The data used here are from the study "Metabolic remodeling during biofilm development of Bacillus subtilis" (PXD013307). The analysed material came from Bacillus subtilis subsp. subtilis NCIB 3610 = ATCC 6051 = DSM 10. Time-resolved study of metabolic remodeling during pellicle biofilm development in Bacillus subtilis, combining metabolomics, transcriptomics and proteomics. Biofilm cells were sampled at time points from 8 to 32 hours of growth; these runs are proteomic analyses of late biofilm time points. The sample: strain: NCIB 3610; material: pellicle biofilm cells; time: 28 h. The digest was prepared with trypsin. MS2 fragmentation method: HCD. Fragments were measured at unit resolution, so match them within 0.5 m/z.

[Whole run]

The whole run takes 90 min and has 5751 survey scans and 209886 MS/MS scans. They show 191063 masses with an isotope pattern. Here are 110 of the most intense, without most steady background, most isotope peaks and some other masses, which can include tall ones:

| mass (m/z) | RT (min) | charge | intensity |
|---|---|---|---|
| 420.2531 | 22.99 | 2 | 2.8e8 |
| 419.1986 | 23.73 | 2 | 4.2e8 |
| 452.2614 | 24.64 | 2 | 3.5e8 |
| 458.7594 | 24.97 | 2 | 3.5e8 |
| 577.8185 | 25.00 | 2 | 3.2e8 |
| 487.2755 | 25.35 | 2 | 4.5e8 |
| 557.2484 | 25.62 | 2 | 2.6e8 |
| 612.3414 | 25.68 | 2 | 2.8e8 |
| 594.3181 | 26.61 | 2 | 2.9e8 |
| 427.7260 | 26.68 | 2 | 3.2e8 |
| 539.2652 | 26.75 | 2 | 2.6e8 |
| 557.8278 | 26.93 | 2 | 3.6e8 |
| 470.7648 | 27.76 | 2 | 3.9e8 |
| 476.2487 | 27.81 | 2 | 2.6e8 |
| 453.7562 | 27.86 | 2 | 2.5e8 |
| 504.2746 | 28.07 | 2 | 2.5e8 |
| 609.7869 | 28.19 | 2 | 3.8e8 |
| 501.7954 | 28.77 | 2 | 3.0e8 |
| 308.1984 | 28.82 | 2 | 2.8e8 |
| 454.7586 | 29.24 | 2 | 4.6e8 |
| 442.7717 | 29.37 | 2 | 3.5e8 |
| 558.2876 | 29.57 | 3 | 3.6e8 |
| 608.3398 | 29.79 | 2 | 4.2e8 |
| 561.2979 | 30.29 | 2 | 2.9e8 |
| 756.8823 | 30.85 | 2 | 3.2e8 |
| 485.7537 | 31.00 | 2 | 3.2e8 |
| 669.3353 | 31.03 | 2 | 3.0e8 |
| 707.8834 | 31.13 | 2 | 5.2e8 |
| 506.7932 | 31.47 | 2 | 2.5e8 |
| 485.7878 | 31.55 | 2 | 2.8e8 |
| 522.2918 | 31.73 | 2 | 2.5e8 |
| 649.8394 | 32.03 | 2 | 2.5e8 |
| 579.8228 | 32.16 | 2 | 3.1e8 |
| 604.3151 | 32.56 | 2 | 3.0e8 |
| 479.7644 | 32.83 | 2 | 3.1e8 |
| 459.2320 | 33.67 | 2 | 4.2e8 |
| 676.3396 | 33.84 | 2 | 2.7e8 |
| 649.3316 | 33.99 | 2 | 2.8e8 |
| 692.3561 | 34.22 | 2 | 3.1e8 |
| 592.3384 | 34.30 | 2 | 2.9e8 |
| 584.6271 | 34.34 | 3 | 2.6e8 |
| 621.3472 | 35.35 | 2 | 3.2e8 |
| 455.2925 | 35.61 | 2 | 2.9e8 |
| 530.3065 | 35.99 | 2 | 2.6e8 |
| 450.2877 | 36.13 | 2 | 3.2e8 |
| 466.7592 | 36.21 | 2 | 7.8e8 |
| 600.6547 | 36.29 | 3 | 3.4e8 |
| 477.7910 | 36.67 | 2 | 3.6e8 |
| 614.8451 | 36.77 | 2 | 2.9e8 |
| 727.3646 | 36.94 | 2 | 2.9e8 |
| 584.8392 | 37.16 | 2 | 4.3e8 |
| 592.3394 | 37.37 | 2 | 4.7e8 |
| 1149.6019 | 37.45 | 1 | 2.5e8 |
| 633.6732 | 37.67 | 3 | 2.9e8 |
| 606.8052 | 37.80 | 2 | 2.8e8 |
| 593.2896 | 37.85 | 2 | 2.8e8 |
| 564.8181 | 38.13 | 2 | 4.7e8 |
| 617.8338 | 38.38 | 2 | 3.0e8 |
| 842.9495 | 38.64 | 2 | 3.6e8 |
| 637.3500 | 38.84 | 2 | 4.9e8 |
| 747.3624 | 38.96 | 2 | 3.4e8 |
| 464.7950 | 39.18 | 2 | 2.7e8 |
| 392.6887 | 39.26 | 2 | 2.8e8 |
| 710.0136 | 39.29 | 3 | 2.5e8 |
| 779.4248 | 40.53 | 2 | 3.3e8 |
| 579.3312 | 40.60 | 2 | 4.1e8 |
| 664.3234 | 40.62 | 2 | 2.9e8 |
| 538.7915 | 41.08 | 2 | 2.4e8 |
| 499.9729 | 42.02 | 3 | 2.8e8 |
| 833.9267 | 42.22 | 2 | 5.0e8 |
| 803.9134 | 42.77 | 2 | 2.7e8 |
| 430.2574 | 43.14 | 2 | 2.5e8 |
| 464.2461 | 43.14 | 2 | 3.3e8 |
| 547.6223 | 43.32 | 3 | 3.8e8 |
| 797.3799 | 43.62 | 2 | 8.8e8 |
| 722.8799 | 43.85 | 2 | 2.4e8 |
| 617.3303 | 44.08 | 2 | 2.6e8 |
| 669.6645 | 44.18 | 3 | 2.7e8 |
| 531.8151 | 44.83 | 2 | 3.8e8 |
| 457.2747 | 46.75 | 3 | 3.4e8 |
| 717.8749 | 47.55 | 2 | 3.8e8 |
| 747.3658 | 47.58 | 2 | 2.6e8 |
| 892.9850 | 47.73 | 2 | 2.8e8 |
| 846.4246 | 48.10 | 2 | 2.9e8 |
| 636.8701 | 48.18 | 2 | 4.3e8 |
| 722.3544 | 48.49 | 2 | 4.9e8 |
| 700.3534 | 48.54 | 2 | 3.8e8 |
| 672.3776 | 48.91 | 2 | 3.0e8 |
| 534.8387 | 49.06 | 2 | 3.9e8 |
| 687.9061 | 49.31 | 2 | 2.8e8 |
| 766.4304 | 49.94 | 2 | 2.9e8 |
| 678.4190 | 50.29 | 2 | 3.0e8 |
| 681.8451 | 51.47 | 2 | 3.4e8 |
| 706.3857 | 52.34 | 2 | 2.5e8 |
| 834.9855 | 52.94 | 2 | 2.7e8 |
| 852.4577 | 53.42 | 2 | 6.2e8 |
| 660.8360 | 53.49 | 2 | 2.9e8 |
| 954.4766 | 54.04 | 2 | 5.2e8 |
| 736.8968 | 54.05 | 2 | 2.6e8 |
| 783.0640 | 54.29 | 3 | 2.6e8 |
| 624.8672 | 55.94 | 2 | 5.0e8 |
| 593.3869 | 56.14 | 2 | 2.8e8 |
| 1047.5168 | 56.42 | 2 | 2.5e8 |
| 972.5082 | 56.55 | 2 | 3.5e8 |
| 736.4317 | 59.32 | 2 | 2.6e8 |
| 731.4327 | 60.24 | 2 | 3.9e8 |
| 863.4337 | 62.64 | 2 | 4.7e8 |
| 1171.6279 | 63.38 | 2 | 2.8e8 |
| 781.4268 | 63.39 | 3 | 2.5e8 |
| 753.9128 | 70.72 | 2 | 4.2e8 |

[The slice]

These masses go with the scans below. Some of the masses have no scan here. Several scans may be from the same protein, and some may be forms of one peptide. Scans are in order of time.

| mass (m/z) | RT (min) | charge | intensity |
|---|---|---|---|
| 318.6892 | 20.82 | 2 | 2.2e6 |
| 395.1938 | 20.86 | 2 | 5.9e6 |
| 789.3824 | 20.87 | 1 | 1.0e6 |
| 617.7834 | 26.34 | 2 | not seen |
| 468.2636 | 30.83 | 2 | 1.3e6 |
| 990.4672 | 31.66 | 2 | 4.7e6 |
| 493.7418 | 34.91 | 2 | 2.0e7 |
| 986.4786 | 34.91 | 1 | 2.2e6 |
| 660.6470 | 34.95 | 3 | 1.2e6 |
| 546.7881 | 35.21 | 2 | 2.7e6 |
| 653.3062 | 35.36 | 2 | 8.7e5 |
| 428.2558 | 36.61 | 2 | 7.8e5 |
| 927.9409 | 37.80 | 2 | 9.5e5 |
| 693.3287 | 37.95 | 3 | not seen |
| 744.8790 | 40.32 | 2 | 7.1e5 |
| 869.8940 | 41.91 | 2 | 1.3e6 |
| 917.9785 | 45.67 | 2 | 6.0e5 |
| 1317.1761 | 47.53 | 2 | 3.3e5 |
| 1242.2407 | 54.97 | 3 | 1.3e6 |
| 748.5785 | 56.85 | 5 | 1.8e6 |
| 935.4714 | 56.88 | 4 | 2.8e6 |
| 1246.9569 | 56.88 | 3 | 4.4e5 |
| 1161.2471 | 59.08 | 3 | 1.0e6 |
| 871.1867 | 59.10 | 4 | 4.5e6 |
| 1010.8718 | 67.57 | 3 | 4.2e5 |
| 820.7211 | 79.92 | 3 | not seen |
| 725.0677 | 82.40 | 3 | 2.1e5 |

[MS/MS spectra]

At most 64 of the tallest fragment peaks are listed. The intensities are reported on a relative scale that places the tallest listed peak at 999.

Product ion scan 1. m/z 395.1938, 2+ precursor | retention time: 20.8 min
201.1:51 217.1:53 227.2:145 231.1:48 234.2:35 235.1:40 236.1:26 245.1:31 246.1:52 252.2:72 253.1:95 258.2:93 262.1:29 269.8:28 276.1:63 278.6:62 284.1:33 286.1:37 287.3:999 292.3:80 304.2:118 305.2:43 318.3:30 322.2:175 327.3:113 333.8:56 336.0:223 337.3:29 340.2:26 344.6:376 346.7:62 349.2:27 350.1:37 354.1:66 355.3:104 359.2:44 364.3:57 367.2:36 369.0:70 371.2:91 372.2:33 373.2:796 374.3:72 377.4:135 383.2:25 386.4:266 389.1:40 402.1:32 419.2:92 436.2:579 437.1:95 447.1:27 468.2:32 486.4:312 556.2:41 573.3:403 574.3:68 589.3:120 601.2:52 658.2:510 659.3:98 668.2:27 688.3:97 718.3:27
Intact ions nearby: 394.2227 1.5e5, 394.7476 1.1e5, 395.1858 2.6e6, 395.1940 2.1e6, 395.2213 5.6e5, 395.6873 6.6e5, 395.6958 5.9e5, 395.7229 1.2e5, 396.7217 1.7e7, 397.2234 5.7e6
Sequence: MGDIPEK (near certain)
From: Putative sulfurtransferase YtwF (ytwF, O32072)
Matched peaks:
| m/z | ion |
|---|---|
| 373.2 | y3 |
| 486.4 | y4 |
| 658.2 | y6 |
| 304.2 | b3 |
| 258.2 | y2-18 |
| 355.3 | y3-18 |
| 286.1 | b3-18 |
| 386.4 | precursor-18^2+ |
| 374.3 | y3 isotope |
| 659.3 | y6 isotope |

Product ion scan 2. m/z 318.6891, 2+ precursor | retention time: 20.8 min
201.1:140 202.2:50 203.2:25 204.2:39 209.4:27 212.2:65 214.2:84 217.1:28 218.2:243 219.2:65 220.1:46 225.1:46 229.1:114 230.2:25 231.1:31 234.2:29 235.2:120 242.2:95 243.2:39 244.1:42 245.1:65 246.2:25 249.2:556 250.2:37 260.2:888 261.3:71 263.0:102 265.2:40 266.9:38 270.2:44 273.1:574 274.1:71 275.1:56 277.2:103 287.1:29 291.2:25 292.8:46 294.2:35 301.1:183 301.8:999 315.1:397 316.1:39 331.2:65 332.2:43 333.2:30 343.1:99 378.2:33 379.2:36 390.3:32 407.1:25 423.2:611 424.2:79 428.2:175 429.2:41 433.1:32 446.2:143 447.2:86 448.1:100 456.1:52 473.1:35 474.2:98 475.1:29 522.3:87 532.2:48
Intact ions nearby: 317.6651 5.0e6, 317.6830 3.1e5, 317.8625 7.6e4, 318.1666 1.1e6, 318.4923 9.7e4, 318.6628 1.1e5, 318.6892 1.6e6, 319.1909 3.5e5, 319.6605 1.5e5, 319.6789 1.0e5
Sequence: unidentified

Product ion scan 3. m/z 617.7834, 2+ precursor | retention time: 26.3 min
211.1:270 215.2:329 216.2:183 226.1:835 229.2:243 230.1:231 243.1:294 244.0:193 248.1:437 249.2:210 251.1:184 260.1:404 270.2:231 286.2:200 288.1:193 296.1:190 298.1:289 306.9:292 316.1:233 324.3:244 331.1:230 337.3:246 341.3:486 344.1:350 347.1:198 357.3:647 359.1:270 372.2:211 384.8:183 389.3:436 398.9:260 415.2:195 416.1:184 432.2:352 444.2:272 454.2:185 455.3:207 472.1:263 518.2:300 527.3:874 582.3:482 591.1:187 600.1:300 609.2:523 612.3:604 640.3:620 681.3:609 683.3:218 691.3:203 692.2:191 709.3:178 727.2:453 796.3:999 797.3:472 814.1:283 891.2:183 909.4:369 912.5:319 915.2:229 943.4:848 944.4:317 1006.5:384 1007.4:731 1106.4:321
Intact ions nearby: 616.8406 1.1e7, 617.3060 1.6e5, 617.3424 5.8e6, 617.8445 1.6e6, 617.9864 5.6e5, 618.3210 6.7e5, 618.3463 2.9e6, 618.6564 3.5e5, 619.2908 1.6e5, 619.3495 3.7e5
Sequence: unknown

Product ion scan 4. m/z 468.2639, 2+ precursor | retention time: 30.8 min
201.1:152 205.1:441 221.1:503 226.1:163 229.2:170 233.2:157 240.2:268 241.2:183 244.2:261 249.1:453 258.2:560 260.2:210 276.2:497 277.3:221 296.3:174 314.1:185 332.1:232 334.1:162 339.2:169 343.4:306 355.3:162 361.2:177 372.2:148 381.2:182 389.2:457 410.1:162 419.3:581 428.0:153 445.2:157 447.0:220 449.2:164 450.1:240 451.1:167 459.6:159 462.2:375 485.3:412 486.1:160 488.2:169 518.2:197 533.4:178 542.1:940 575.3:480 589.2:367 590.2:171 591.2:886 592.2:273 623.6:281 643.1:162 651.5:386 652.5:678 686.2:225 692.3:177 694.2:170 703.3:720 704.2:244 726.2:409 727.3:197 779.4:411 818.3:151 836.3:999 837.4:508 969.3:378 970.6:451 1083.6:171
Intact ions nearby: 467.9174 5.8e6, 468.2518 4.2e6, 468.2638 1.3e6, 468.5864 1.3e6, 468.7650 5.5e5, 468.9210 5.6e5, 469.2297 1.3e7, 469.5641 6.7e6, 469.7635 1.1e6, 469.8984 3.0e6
Sequence: not identified

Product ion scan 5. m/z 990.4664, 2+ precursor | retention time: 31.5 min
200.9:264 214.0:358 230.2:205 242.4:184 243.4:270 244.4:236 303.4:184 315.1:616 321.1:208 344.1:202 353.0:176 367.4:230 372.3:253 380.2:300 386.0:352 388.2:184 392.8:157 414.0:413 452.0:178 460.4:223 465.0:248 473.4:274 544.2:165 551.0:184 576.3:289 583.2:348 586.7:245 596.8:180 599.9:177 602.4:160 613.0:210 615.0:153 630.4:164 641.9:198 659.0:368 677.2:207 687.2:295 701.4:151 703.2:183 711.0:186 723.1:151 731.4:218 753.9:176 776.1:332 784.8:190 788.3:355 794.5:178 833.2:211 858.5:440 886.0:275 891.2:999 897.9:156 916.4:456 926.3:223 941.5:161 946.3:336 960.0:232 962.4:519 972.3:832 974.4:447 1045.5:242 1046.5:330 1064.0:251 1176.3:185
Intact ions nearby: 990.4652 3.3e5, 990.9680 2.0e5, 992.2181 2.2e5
Sequence: TVNVEGGM[Oxidation]MAWEGETKPK (likely); alternatively TVNVEGGMM[Oxidation]AWEGETKPK (long shot)
The fragments leave the site open.
From: Putative sulfurtransferase YtwF (ytwF, O32072)
Matched peaks, assuming the first:
| m/z | ion |
|---|---|
| 372.3 | y3 |
| 473.4 | y4 |
| 602.4 | y5 |
| 659.0 | y6 |
| 788.3 | y7 |
| 974.4 | y8 |
| 1045.5 | y9 |
| 1176.3 | y10 |
| 200.9 | b2 |
| 315.1 | b3 |
| 414.0 | b4 |
| 583.2 | b6-17 |

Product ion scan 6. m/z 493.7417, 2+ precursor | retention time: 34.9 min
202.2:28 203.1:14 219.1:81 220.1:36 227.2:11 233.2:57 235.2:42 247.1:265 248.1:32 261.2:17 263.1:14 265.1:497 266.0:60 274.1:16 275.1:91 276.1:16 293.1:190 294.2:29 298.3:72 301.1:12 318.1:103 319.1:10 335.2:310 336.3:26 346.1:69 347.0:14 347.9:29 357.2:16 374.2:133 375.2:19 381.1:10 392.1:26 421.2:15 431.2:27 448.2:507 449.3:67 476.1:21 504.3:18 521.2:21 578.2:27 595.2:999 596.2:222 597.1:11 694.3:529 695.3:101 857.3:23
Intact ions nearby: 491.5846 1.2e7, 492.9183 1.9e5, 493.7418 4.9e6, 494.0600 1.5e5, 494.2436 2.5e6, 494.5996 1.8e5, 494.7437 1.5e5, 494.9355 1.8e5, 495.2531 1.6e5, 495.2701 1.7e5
Sequence: EYVFIC[Carbamidomethyl]R (near certain)
From: Putative sulfurtransferase YtwF (ytwF, O32072)
Matched peaks:
| m/z | ion |
|---|---|
| 335.2 | y2 |
| 448.2 | y3 |
| 595.2 | y4 |
| 298.3 | y4^2+ |
| 694.3 | y5 |
| 857.3 | y6 |
| 293.1 | b2 |
| 392.1 | b3 |
| 318.1 | y2-17 |
| 431.2 | y3-17 |
| 578.2 | y4-17 |
| 275.1 | b2-18 |
| 374.2 | b3-18 |
| 521.2 | b4-18 |
| 265.1 | a2 |
| 375.2 | b3-18 isotope |
| 449.3 | y3 isotope |
| 596.2 | y4 isotope |
| 695.3 | y5 isotope |

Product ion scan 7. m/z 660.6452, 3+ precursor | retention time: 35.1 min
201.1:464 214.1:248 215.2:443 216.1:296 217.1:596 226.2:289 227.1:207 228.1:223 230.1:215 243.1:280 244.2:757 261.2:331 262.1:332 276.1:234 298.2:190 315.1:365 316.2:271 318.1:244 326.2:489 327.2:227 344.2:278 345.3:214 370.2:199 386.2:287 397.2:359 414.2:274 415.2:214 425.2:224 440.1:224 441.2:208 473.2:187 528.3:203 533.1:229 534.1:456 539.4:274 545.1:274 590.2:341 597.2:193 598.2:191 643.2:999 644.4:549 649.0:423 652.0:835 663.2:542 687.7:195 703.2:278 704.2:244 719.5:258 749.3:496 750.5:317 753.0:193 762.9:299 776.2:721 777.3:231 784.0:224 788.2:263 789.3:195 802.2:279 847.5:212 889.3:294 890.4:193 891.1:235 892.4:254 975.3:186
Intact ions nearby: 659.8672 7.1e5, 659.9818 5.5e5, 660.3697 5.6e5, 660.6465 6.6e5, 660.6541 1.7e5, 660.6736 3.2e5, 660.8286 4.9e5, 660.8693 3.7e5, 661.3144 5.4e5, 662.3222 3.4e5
Sequence: TVNVEGGMM[Oxidation]AWEGETKPK (toss-up); alternatively TVNVEGGM[Oxidation]MAWEGETKPK (long shot)
The fragments leave the site open.
From: Putative sulfurtransferase YtwF (ytwF, O32072)
Matched peaks, assuming the first:
| m/z | ion |
|---|---|
| 244.2 | y2 |
| 473.2 | y4 |
| 719.5 | y13^2+ |
| 784.0 | y14^2+ |
| 201.1 | b2 |
| 315.1 | b3 |
| 414.2 | b4 |
| 226.2 | y2-18 |
| 298.2 | b3-17 |
| 597.2 | y10^2+ or b11^2+ |
| 788.2 | b8 or y7 |

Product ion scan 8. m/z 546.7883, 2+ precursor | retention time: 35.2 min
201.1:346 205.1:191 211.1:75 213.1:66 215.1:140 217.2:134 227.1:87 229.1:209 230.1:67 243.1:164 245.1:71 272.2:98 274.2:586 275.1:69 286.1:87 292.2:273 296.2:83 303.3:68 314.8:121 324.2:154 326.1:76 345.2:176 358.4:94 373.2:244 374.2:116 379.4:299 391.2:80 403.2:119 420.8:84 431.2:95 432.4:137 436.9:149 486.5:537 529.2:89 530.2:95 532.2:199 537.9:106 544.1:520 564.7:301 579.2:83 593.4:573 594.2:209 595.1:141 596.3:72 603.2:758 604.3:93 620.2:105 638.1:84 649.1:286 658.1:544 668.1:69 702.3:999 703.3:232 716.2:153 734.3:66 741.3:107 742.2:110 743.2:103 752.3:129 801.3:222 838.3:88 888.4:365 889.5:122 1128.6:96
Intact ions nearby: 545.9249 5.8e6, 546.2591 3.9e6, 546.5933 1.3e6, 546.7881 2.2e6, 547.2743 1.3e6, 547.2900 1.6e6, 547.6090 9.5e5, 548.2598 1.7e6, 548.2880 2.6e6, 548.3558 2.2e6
Sequence: GFSVVAEEVR (likely); alternatively GFSVVADEIR (long shot)
Different peptides fit this precursor.
From: Methyl-accepting chemotaxis protein McpB (mcpB, P39215) (or a close relative), if the peptide is right
Matched peaks, assuming the first:
| m/z | ion |
|---|---|
| 274.2 | y2 |
| 403.2 | y3 |
| 532.2 | y4 |
| 603.2 | y5 |
| 702.3 | y6 |
| 888.4 | y8 |
| 205.1 | b2 |
| 292.2 | b3 |
| 391.2 | b4 |
| 373.2 | b4-18 |
| 801.3 | y7 or b8-18 |
| 537.9 | precursor-18^2+ |
| 604.3 | y5 isotope |
| 703.3 | y6 isotope |
| 889.5 | y8 isotope |

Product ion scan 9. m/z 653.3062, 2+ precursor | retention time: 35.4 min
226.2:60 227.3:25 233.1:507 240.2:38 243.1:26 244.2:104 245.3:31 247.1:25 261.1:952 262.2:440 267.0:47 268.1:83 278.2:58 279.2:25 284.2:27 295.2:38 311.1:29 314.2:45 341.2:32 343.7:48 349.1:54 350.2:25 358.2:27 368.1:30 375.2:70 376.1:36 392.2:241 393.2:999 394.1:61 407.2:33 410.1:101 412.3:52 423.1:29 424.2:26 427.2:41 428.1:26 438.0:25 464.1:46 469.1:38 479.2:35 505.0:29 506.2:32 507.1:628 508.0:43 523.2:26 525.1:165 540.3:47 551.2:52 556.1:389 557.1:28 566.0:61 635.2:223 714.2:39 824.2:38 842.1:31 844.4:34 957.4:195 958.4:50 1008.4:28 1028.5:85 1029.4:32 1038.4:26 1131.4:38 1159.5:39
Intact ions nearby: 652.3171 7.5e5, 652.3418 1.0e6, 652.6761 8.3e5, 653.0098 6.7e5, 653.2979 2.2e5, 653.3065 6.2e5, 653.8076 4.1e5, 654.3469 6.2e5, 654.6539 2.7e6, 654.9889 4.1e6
Sequence: [Gln->pyro-Glu]-QRPWYQDAMK (near certain)
From: Methyl-accepting chemotaxis protein McpB (mcpB, P39215)
Matched peaks:
| m/z | ion |
|---|---|
| 278.2 | y2 |
| 349.1 | y3 |
| 464.1 | y4 |
| 1038.4 | y8 |
| 268.1 | b2 |
| 551.2 | b4 |
| 714.2 | b5 |
| 957.4 | b7 |
| 1028.5 | b8 |
| 1159.5 | b9 |
| 261.1 | y2-17 |
| 824.2 | b6-18 |
| 240.2 | a2 |
| 523.2 | a4 |
| 1131.4 | a9 |
| 958.4 | b7 isotope |
| 1029.4 | b8 isotope |

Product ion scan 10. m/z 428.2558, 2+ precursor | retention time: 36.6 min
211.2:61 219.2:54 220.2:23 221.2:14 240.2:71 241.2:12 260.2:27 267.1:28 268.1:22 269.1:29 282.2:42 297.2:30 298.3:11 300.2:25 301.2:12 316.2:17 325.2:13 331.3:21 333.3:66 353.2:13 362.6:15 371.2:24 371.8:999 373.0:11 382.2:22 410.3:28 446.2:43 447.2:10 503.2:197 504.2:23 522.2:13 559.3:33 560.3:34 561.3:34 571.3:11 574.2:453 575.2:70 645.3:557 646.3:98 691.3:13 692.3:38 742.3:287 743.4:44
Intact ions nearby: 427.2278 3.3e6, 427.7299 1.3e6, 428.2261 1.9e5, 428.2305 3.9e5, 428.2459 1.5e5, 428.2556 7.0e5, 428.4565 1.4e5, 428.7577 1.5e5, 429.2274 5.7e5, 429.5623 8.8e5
Sequence: not identified

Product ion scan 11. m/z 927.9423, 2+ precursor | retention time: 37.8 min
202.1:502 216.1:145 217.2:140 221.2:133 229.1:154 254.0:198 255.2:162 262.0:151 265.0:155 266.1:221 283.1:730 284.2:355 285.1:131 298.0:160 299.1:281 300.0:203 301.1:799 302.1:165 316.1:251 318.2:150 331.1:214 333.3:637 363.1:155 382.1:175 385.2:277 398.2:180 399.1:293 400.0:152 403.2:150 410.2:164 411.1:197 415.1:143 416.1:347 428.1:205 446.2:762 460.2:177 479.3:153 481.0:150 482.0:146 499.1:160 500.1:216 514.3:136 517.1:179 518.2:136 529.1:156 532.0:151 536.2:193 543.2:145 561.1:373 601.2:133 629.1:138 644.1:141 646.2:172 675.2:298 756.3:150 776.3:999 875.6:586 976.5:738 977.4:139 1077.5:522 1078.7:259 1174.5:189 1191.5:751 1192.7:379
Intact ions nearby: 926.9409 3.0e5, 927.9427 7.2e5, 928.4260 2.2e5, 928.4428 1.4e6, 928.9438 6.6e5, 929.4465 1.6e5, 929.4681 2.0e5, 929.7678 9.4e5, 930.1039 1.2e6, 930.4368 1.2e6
Sequence: NSVDTFNTTVTNDLGEK (near certain)
From: Methyl-accepting chemotaxis protein McpB (mcpB, P39215)
Matched peaks:
| m/z | ion |
|---|---|
| 333.3 | y3 |
| 446.2 | y4 |
| 561.1 | y5 |
| 675.2 | y6 |
| 776.3 | y7 |
| 875.6 | y8 |
| 976.5 | y9 |
| 1077.5 | y10 |
| 1191.5 | y11 |
| 202.1 | b2 |
| 301.1 | b3 |
| 416.1 | b4 |
| 517.1 | b5 |
| 316.1 | y3-17 |
| 543.2 | y5-18 |
| 1174.5 | y11-17 |
| 283.1 | b3-18 |
| 398.2 | b4-18 |
| 399.1 | b4-17 |
| 500.1 | b5-17 |
| 646.2 | b6-18 |
| 977.4 | y9 isotope |
| 1192.7 | y11 isotope |

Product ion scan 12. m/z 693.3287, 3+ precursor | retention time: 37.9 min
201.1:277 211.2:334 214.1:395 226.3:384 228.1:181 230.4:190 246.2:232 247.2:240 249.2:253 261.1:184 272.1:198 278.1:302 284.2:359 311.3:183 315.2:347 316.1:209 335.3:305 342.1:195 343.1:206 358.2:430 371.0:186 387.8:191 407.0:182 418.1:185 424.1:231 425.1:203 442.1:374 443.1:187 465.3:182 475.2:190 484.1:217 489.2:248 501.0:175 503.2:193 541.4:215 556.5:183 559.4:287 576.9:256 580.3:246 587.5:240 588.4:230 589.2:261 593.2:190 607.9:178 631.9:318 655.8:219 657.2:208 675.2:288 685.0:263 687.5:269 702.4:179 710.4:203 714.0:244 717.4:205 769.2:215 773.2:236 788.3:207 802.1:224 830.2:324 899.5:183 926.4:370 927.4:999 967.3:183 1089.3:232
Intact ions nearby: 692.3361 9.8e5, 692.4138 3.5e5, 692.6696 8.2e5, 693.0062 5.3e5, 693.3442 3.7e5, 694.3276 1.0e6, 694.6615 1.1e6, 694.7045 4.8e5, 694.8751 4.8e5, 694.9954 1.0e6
Sequence: TVNVEGGMMAWEGETKPKN (very likely)
From: Putative sulfurtransferase YtwF (ytwF, O32072)
Matched peaks:
| m/z | ion |
|---|---|
| 261.1 | y2 |
| 358.2 | y3 |
| 587.5 | y5 |
| 201.1 | b2 |
| 315.2 | b3 |
| 657.2 | b7 |
| 788.3 | b8 |
| 687.5 | precursor-18^3+ |

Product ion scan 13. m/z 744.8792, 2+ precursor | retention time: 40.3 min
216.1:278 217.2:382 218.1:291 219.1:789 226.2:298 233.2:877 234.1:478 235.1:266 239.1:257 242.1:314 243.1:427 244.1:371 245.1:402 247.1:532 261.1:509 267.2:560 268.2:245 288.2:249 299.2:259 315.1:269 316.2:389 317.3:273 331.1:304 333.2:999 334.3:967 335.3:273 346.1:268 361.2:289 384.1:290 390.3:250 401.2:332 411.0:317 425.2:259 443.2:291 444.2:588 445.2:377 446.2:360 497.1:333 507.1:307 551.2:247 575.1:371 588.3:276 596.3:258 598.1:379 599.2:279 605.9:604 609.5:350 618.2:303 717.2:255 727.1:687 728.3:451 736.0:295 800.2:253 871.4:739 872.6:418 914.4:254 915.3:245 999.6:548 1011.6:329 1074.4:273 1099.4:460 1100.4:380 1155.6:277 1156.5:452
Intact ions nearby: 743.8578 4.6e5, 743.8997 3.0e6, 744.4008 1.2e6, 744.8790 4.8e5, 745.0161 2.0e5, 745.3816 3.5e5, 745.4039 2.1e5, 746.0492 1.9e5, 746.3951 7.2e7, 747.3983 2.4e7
Sequence: FVNEGAYVYITGR (near certain)
From: Uncharacterized oxidoreductase YkvO (ykvO, O31680)
Matched peaks:
| m/z | ion |
|---|---|
| 871.4 | y7 |
| 999.6 | y9 |
| 247.1 | b2 |
| 361.2 | b3 |
| 618.2 | b6 |
| 1156.5 | b10 |
| 219.1 | a2 |
| 333.2 | y3 or a3 |
| 736.0 | precursor-18^2+ |
| 872.6 | y7 isotope |

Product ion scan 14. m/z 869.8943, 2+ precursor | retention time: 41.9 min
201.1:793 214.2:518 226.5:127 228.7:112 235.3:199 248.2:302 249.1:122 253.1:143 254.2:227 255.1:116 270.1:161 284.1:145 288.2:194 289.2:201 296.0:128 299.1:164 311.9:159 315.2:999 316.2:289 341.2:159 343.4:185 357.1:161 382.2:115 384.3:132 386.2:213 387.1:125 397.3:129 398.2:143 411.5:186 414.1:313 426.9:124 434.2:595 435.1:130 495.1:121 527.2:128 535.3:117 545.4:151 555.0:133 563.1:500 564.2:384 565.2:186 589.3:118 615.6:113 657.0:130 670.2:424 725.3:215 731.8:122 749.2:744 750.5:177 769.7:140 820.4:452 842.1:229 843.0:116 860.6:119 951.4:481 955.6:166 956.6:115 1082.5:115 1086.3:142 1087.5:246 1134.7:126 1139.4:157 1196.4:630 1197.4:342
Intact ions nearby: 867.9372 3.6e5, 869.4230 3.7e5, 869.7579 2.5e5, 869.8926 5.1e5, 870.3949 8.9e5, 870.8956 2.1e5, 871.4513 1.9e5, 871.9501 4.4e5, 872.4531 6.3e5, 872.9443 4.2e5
Relative to scan 12, the neutral mass is about 339.19 Da lighter. Shared peaks include that scan's b2 and b3. Shifted by that mass: that scan's y5 to 248.2 (y2 here).
Sequence: TVNVEGGMMAWEGETK (near certain)
From: Putative sulfurtransferase YtwF (ytwF, O32072)
Matched peaks:
| m/z | ion |
|---|---|
| 248.2 | y2 |
| 434.2 | y4 |
| 563.1 | y5 |
| 749.2 | y6 |
| 820.4 | y7 |
| 951.4 | y8 |
| 1082.5 | y9 |
| 1139.4 | y10 |
| 1196.4 | y11 |
| 201.1 | b2 |
| 315.2 | b3 |
| 414.1 | b4 |
| 397.3 | b4-17 |
| 386.2 | a4 |
| 435.1 | y4 isotope |
| 1197.4 | y11 isotope |

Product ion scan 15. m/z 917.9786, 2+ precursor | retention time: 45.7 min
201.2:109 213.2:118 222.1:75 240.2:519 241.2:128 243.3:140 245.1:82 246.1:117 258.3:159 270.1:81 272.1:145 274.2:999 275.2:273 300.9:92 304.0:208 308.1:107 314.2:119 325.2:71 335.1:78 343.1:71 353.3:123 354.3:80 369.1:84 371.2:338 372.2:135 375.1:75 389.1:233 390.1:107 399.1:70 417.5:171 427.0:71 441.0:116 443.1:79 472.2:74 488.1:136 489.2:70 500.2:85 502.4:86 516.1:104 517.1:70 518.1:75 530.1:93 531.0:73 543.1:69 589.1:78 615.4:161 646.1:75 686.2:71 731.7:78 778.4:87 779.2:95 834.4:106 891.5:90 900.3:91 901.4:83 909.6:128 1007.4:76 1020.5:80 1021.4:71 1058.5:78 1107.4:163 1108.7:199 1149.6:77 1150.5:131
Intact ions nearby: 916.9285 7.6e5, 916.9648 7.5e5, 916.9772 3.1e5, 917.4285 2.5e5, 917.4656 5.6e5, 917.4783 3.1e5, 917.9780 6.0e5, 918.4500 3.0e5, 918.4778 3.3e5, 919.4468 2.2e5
Sequence: EKIEADEELYLIDVR (near certain)
From: Putative sulfurtransferase YtwF (ytwF, O32072)
Matched peaks:
| m/z | ion |
|---|---|
| 274.2 | y2 |
| 389.1 | y3 |
| 502.4 | y4 |
| 615.4 | y5 |
| 778.4 | y6 |
| 891.5 | y7 |
| 1020.5 | y8 |
| 1149.6 | y9 |
| 371.2 | b3 |
| 500.2 | b4 |
| 686.2 | b6 |
| 240.2 | b2-18 |
| 353.3 | b3-18 |
| 343.1 | a3 |
| 472.2 | a4 |

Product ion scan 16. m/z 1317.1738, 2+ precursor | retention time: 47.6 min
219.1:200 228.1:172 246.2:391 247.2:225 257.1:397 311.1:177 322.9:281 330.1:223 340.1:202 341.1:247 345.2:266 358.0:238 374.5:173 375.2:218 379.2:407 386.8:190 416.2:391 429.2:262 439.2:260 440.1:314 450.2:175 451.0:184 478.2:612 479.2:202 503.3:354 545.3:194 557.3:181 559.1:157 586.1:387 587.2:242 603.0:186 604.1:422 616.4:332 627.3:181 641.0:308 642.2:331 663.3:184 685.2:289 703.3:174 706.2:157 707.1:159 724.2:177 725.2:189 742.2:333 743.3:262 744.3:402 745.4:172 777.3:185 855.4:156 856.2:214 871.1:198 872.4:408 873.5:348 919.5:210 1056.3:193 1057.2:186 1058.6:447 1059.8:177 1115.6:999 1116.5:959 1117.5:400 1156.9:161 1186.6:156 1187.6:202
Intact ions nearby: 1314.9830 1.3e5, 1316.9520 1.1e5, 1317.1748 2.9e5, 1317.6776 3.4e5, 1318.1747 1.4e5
Sequence: FVQQTVGQMNSINQSVQQAEAVVK (near certain)
From: Methyl-accepting chemotaxis protein McpB (mcpB, P39215)
Matched peaks:
| m/z | ion |
|---|---|
| 246.2 | y2 |
| 345.2 | y3 |
| 416.2 | y4 |
| 545.3 | y5 |
| 616.4 | y6 |
| 744.3 | y7 |
| 872.4 | y8 |
| 1058.6 | y10 |
| 1186.6 | y11 |
| 375.2 | b3 |
| 503.3 | b4 |
| 604.1 | b5 |
| 703.3 | b6 |
| 228.1 | y2-18 |
| 855.4 | y8-17 |
| 358.0 | b3-17 |
| 586.1 | b5-18 |
| 685.2 | b6-18 |
| 1115.6 | b10-18 |
| 219.1 | a2 |
| 745.4 | y7 isotope |

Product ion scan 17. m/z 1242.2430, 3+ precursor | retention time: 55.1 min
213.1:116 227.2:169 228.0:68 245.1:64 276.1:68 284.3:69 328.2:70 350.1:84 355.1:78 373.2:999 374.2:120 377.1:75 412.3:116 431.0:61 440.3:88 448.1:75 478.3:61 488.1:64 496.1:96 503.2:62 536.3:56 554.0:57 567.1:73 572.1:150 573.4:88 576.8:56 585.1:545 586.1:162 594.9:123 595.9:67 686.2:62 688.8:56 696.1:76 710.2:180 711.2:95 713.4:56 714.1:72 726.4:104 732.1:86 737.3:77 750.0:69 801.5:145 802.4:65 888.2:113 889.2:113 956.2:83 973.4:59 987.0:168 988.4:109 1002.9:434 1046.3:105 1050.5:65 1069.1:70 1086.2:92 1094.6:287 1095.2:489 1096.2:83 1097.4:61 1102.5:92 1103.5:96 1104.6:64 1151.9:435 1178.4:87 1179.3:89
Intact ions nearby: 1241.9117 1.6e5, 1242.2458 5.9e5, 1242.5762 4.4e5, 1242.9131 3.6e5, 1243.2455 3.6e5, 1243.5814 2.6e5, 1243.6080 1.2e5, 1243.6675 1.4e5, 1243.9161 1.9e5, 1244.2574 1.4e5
Sequence: unknown

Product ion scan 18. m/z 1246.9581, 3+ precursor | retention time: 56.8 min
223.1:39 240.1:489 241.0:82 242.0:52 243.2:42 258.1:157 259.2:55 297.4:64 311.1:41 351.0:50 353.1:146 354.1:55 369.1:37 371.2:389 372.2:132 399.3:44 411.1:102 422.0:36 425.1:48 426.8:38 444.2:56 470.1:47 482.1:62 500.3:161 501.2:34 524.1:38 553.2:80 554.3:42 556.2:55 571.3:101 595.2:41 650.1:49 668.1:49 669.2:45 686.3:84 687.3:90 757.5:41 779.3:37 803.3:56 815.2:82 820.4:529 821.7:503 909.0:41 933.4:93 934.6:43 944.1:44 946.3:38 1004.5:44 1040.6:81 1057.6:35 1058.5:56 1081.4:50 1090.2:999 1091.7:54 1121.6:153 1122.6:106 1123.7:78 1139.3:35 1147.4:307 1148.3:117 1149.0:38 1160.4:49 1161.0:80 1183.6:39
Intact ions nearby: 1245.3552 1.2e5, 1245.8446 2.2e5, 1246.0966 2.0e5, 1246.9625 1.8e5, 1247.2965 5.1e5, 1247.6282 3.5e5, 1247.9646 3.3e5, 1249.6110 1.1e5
Against scan 15, this peptide measures about 1903.91 Da heavier. Shared peaks include that scan's b3, b4 and b6.
Sequence: EKIEADEELYLIDVREDEEVAEGMIPQAVHIR (near certain)
From: Putative sulfurtransferase YtwF (ytwF, O32072)
Matched peaks:
| m/z | ion |
|---|---|
| 820.4 | y7 |
| 933.4 | y8 |
| 1121.6 | y10 |
| 1147.4 | y20^2+ |
| 258.1 | b2 |
| 371.2 | b3 |
| 500.3 | b4 |
| 571.3 | b5 |
| 686.3 | b6 |
| 1057.6 | b9 |
| 909.0 | b15^2+ |
| 240.1 | b2-18 |
| 353.1 | b3-18 |
| 553.2 | b5-18 |
| 372.2 | b3 isotope |
| 501.2 | b4 isotope |
| 934.6 | y8 isotope |
| 1122.6 | y10 isotope |

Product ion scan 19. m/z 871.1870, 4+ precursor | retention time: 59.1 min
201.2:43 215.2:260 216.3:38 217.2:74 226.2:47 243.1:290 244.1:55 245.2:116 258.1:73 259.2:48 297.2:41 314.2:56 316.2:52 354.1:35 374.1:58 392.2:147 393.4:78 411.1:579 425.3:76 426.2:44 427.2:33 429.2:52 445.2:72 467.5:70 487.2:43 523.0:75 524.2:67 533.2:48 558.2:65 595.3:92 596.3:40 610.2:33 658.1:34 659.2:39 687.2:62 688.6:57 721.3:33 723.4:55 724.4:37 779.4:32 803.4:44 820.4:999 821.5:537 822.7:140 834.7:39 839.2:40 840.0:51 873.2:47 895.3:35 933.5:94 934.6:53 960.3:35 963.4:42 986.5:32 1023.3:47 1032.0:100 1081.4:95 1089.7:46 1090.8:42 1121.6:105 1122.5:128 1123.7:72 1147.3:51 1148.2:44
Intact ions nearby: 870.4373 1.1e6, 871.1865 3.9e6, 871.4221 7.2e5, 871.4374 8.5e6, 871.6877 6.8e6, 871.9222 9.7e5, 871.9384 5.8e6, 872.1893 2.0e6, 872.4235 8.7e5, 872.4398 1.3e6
Against scan 18, the neutral mass is about 257.13 Da lighter. The peaks in common include that scan's y7, y8 and y10. Shifted by that mass: scan 18's b4 to 243.1 (b2 here), b5 to 314.2 (b3 here), b6 to 429.2 (b4 here).
Sequence: IEADEELYLIDVREDEEVAEGMIPQAVHIR (near certain)
From: Putative sulfurtransferase YtwF (ytwF, O32072)
Matched peaks:
| m/z | ion |
|---|---|
| 425.3 | y3 |
| 595.3 | y5 |
| 723.4 | y6 |
| 820.4 | y7 |
| 933.5 | y8 |
| 1121.6 | y10 |
| 840.0 | y15^2+ |
| 243.1 | b2 |
| 314.2 | b3 |
| 429.2 | b4 |
| 558.2 | b5 |
| 687.2 | b6 |
| 963.4 | b8 |
| 1081.4 | b18^2+ |
| 215.2 | b4^2+ or a2 |
| 411.1 | b4-18 or y7^2+ |
| 596.3 | y5 isotope |
| 821.5 | y7 isotope |
| 934.6 | y8 isotope |

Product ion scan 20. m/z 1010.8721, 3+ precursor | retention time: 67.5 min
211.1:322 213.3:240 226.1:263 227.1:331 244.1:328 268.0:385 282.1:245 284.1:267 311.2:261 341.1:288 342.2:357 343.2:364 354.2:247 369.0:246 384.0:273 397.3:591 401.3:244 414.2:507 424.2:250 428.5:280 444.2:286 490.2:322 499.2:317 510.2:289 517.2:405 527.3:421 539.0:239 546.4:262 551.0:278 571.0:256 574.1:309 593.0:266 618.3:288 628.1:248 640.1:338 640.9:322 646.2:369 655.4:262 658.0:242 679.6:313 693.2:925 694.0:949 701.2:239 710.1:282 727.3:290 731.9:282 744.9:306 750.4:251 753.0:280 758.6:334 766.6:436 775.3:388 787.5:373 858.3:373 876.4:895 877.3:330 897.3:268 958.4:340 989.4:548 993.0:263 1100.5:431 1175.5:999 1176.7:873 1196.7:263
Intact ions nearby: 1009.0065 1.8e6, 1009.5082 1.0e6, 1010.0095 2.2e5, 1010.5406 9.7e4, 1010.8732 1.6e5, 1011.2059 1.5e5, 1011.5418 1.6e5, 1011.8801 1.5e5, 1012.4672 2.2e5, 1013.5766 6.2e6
Sequence: GKLDILFANAGIGNFLPLGEITEEQVDR with an M+1 precursor (near certain)
From: Uncharacterized oxidoreductase YkvO (ykvO, O31680)
Matched peaks:
| m/z | ion |
|---|---|
| 517.2 | y4 |
| 646.2 | y5 |
| 775.3 | y6 |
| 876.4 | y7 |
| 989.4 | y8 |
| 1175.5 | y10 |
| 414.2 | b4 |
| 527.3 | b5 |
| 787.5 | b7 |
| 1100.5 | b11 |
| 551.0 | b11^2+ |
| 766.6 | b15^2+ |
| 282.1 | b3-17 |
| 510.2 | b5-17 |
| 693.2 | b14^2+ or y12^2+ |
| 877.3 | y7 isotope |

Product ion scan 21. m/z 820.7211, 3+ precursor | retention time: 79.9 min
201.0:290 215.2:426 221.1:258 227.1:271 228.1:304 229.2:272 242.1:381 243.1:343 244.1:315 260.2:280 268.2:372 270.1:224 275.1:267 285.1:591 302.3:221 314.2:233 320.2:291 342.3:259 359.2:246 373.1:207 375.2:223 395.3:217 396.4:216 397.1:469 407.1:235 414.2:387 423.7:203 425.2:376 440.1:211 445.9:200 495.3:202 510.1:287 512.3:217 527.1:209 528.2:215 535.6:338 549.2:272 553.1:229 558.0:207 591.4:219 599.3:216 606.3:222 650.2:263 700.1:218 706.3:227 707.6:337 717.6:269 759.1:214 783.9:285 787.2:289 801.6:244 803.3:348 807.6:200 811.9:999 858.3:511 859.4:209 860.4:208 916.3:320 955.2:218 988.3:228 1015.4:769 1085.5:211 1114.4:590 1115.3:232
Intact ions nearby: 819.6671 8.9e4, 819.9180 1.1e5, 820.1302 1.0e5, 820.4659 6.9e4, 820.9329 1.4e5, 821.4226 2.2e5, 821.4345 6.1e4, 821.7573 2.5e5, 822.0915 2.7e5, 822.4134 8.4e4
Sequence: unknown

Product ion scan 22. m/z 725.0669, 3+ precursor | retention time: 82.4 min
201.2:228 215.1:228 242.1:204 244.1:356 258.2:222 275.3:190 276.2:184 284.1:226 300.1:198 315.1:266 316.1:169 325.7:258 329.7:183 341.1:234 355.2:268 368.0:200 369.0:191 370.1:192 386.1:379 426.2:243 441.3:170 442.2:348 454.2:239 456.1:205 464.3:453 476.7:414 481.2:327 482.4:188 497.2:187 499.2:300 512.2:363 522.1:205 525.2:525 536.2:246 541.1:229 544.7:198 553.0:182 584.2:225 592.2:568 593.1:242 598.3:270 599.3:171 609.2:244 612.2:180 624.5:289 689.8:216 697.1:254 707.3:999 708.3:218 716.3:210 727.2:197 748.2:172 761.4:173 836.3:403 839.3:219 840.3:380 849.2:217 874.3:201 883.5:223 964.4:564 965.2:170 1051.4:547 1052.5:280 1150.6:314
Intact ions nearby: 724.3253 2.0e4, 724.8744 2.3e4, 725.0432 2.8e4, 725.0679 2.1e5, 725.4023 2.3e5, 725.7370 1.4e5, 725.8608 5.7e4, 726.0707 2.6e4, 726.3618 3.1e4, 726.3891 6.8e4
Sequence: TAAAALVGALLAVSGAIMQGMTR (near certain)
From: Iron(3+)-hydroxamate import system permease protein FhuB (fhuB, P49936)
Matched peaks:
| m/z | ion |
|---|---|
| 464.3 | y4 |
| 592.2 | y5 |
| 836.3 | y7 |
| 454.2 | y8^2+ |
| 964.4 | y9 |
| 1051.4 | y10 |
| 1150.6 | y11 |
| 244.1 | b3 |
| 315.1 | b4 |
| 386.1 | b5 |
| 499.2 | b6 |
| 598.3 | b7 |
| 839.3 | b10 |
| 476.7 | b11^2+ |
| 512.2 | b12^2+ |
| 258.2 | y2-18 |
| 481.2 | b6-18 |
| 553.0 | b13-18^2+ |
| 593.1 | y5 isotope |
| 1052.5 | y10 isotope |

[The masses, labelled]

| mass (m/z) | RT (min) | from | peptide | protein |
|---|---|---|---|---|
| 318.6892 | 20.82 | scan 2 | unassigned | - |
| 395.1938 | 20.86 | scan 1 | MGDIPEK | ytwF |
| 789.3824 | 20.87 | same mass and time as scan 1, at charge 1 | MGDIPEK | ytwF |
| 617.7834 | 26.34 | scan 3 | unassigned | - |
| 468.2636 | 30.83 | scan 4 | unassigned | - |
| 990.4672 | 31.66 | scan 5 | TVNVEGGM[Oxidation]MAWEGETKPK (site uncertain) | ytwF |
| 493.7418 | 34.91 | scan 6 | EYVFIC[Carbamidomethyl]R | ytwF |
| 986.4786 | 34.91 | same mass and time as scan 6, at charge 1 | EYVFIC[Carbamidomethyl]R | ytwF |
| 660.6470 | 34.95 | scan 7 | TVNVEGGMM[Oxidation]AWEGETKPK (site uncertain) | ytwF |
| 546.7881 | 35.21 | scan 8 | GFSVVAEEVR (uncertain) | mcpB (or a close relative), if the peptide is right |
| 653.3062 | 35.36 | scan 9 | [Gln->pyro-Glu]-QRPWYQDAMK | mcpB |
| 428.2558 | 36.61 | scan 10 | unassigned | - |
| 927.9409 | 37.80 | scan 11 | NSVDTFNTTVTNDLGEK | mcpB |
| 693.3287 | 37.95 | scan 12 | TVNVEGGMMAWEGETKPKN | ytwF |
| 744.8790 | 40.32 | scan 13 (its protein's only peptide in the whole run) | FVNEGAYVYITGR | ykvO (rests on one peptide) |
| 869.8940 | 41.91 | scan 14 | TVNVEGGMMAWEGETK | ytwF |
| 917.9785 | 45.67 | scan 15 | EKIEADEELYLIDVR | ytwF |
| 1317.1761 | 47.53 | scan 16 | FVQQTVGQMNSINQSVQQAEAVVK | mcpB |
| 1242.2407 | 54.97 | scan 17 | unassigned | - |
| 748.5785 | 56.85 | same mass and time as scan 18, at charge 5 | EKIEADEELYLIDVREDEEVAEGMIPQAVHIR | ytwF |
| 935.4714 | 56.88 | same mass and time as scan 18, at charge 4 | EKIEADEELYLIDVREDEEVAEGMIPQAVHIR | ytwF |
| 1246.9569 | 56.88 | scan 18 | EKIEADEELYLIDVREDEEVAEGMIPQAVHIR | ytwF |
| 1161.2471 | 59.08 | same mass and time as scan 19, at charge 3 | IEADEELYLIDVREDEEVAEGMIPQAVHIR | ytwF |
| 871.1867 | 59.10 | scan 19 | IEADEELYLIDVREDEEVAEGMIPQAVHIR | ytwF |
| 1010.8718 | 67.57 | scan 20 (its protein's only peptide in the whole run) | GKLDILFANAGIGNFLPLGEITEEQVDR with an M+1 precursor | ykvO (rests on one peptide) |
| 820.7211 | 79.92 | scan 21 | unassigned | - |
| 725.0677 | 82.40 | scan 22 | TAAAALVGALLAVSGAIMQGMTR | fhuB |

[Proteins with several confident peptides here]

- Scans 1, 5, 6, 7, 12, 14, 15, 18 and 19: 8 peptides of Putative sulfurtransferase YtwF (ytwF, O32072). These scans cover residues 13-51, 60-66 and 85-103 of its 103 residues.
- Scans 9, 11 and 16: 3 peptides of Methyl-accepting chemotaxis protein McpB (mcpB, P39215). These scans cover residues 54-70, 137-146 and 445-468 of its 662 residues. Scan 8 may belong here too.
- Scans 13 and 20: 2 peptides of Uncharacterized oxidoreductase YkvO (ykvO, O31680). These scans cover residues 26-38 and 79-106 of its 248 residues.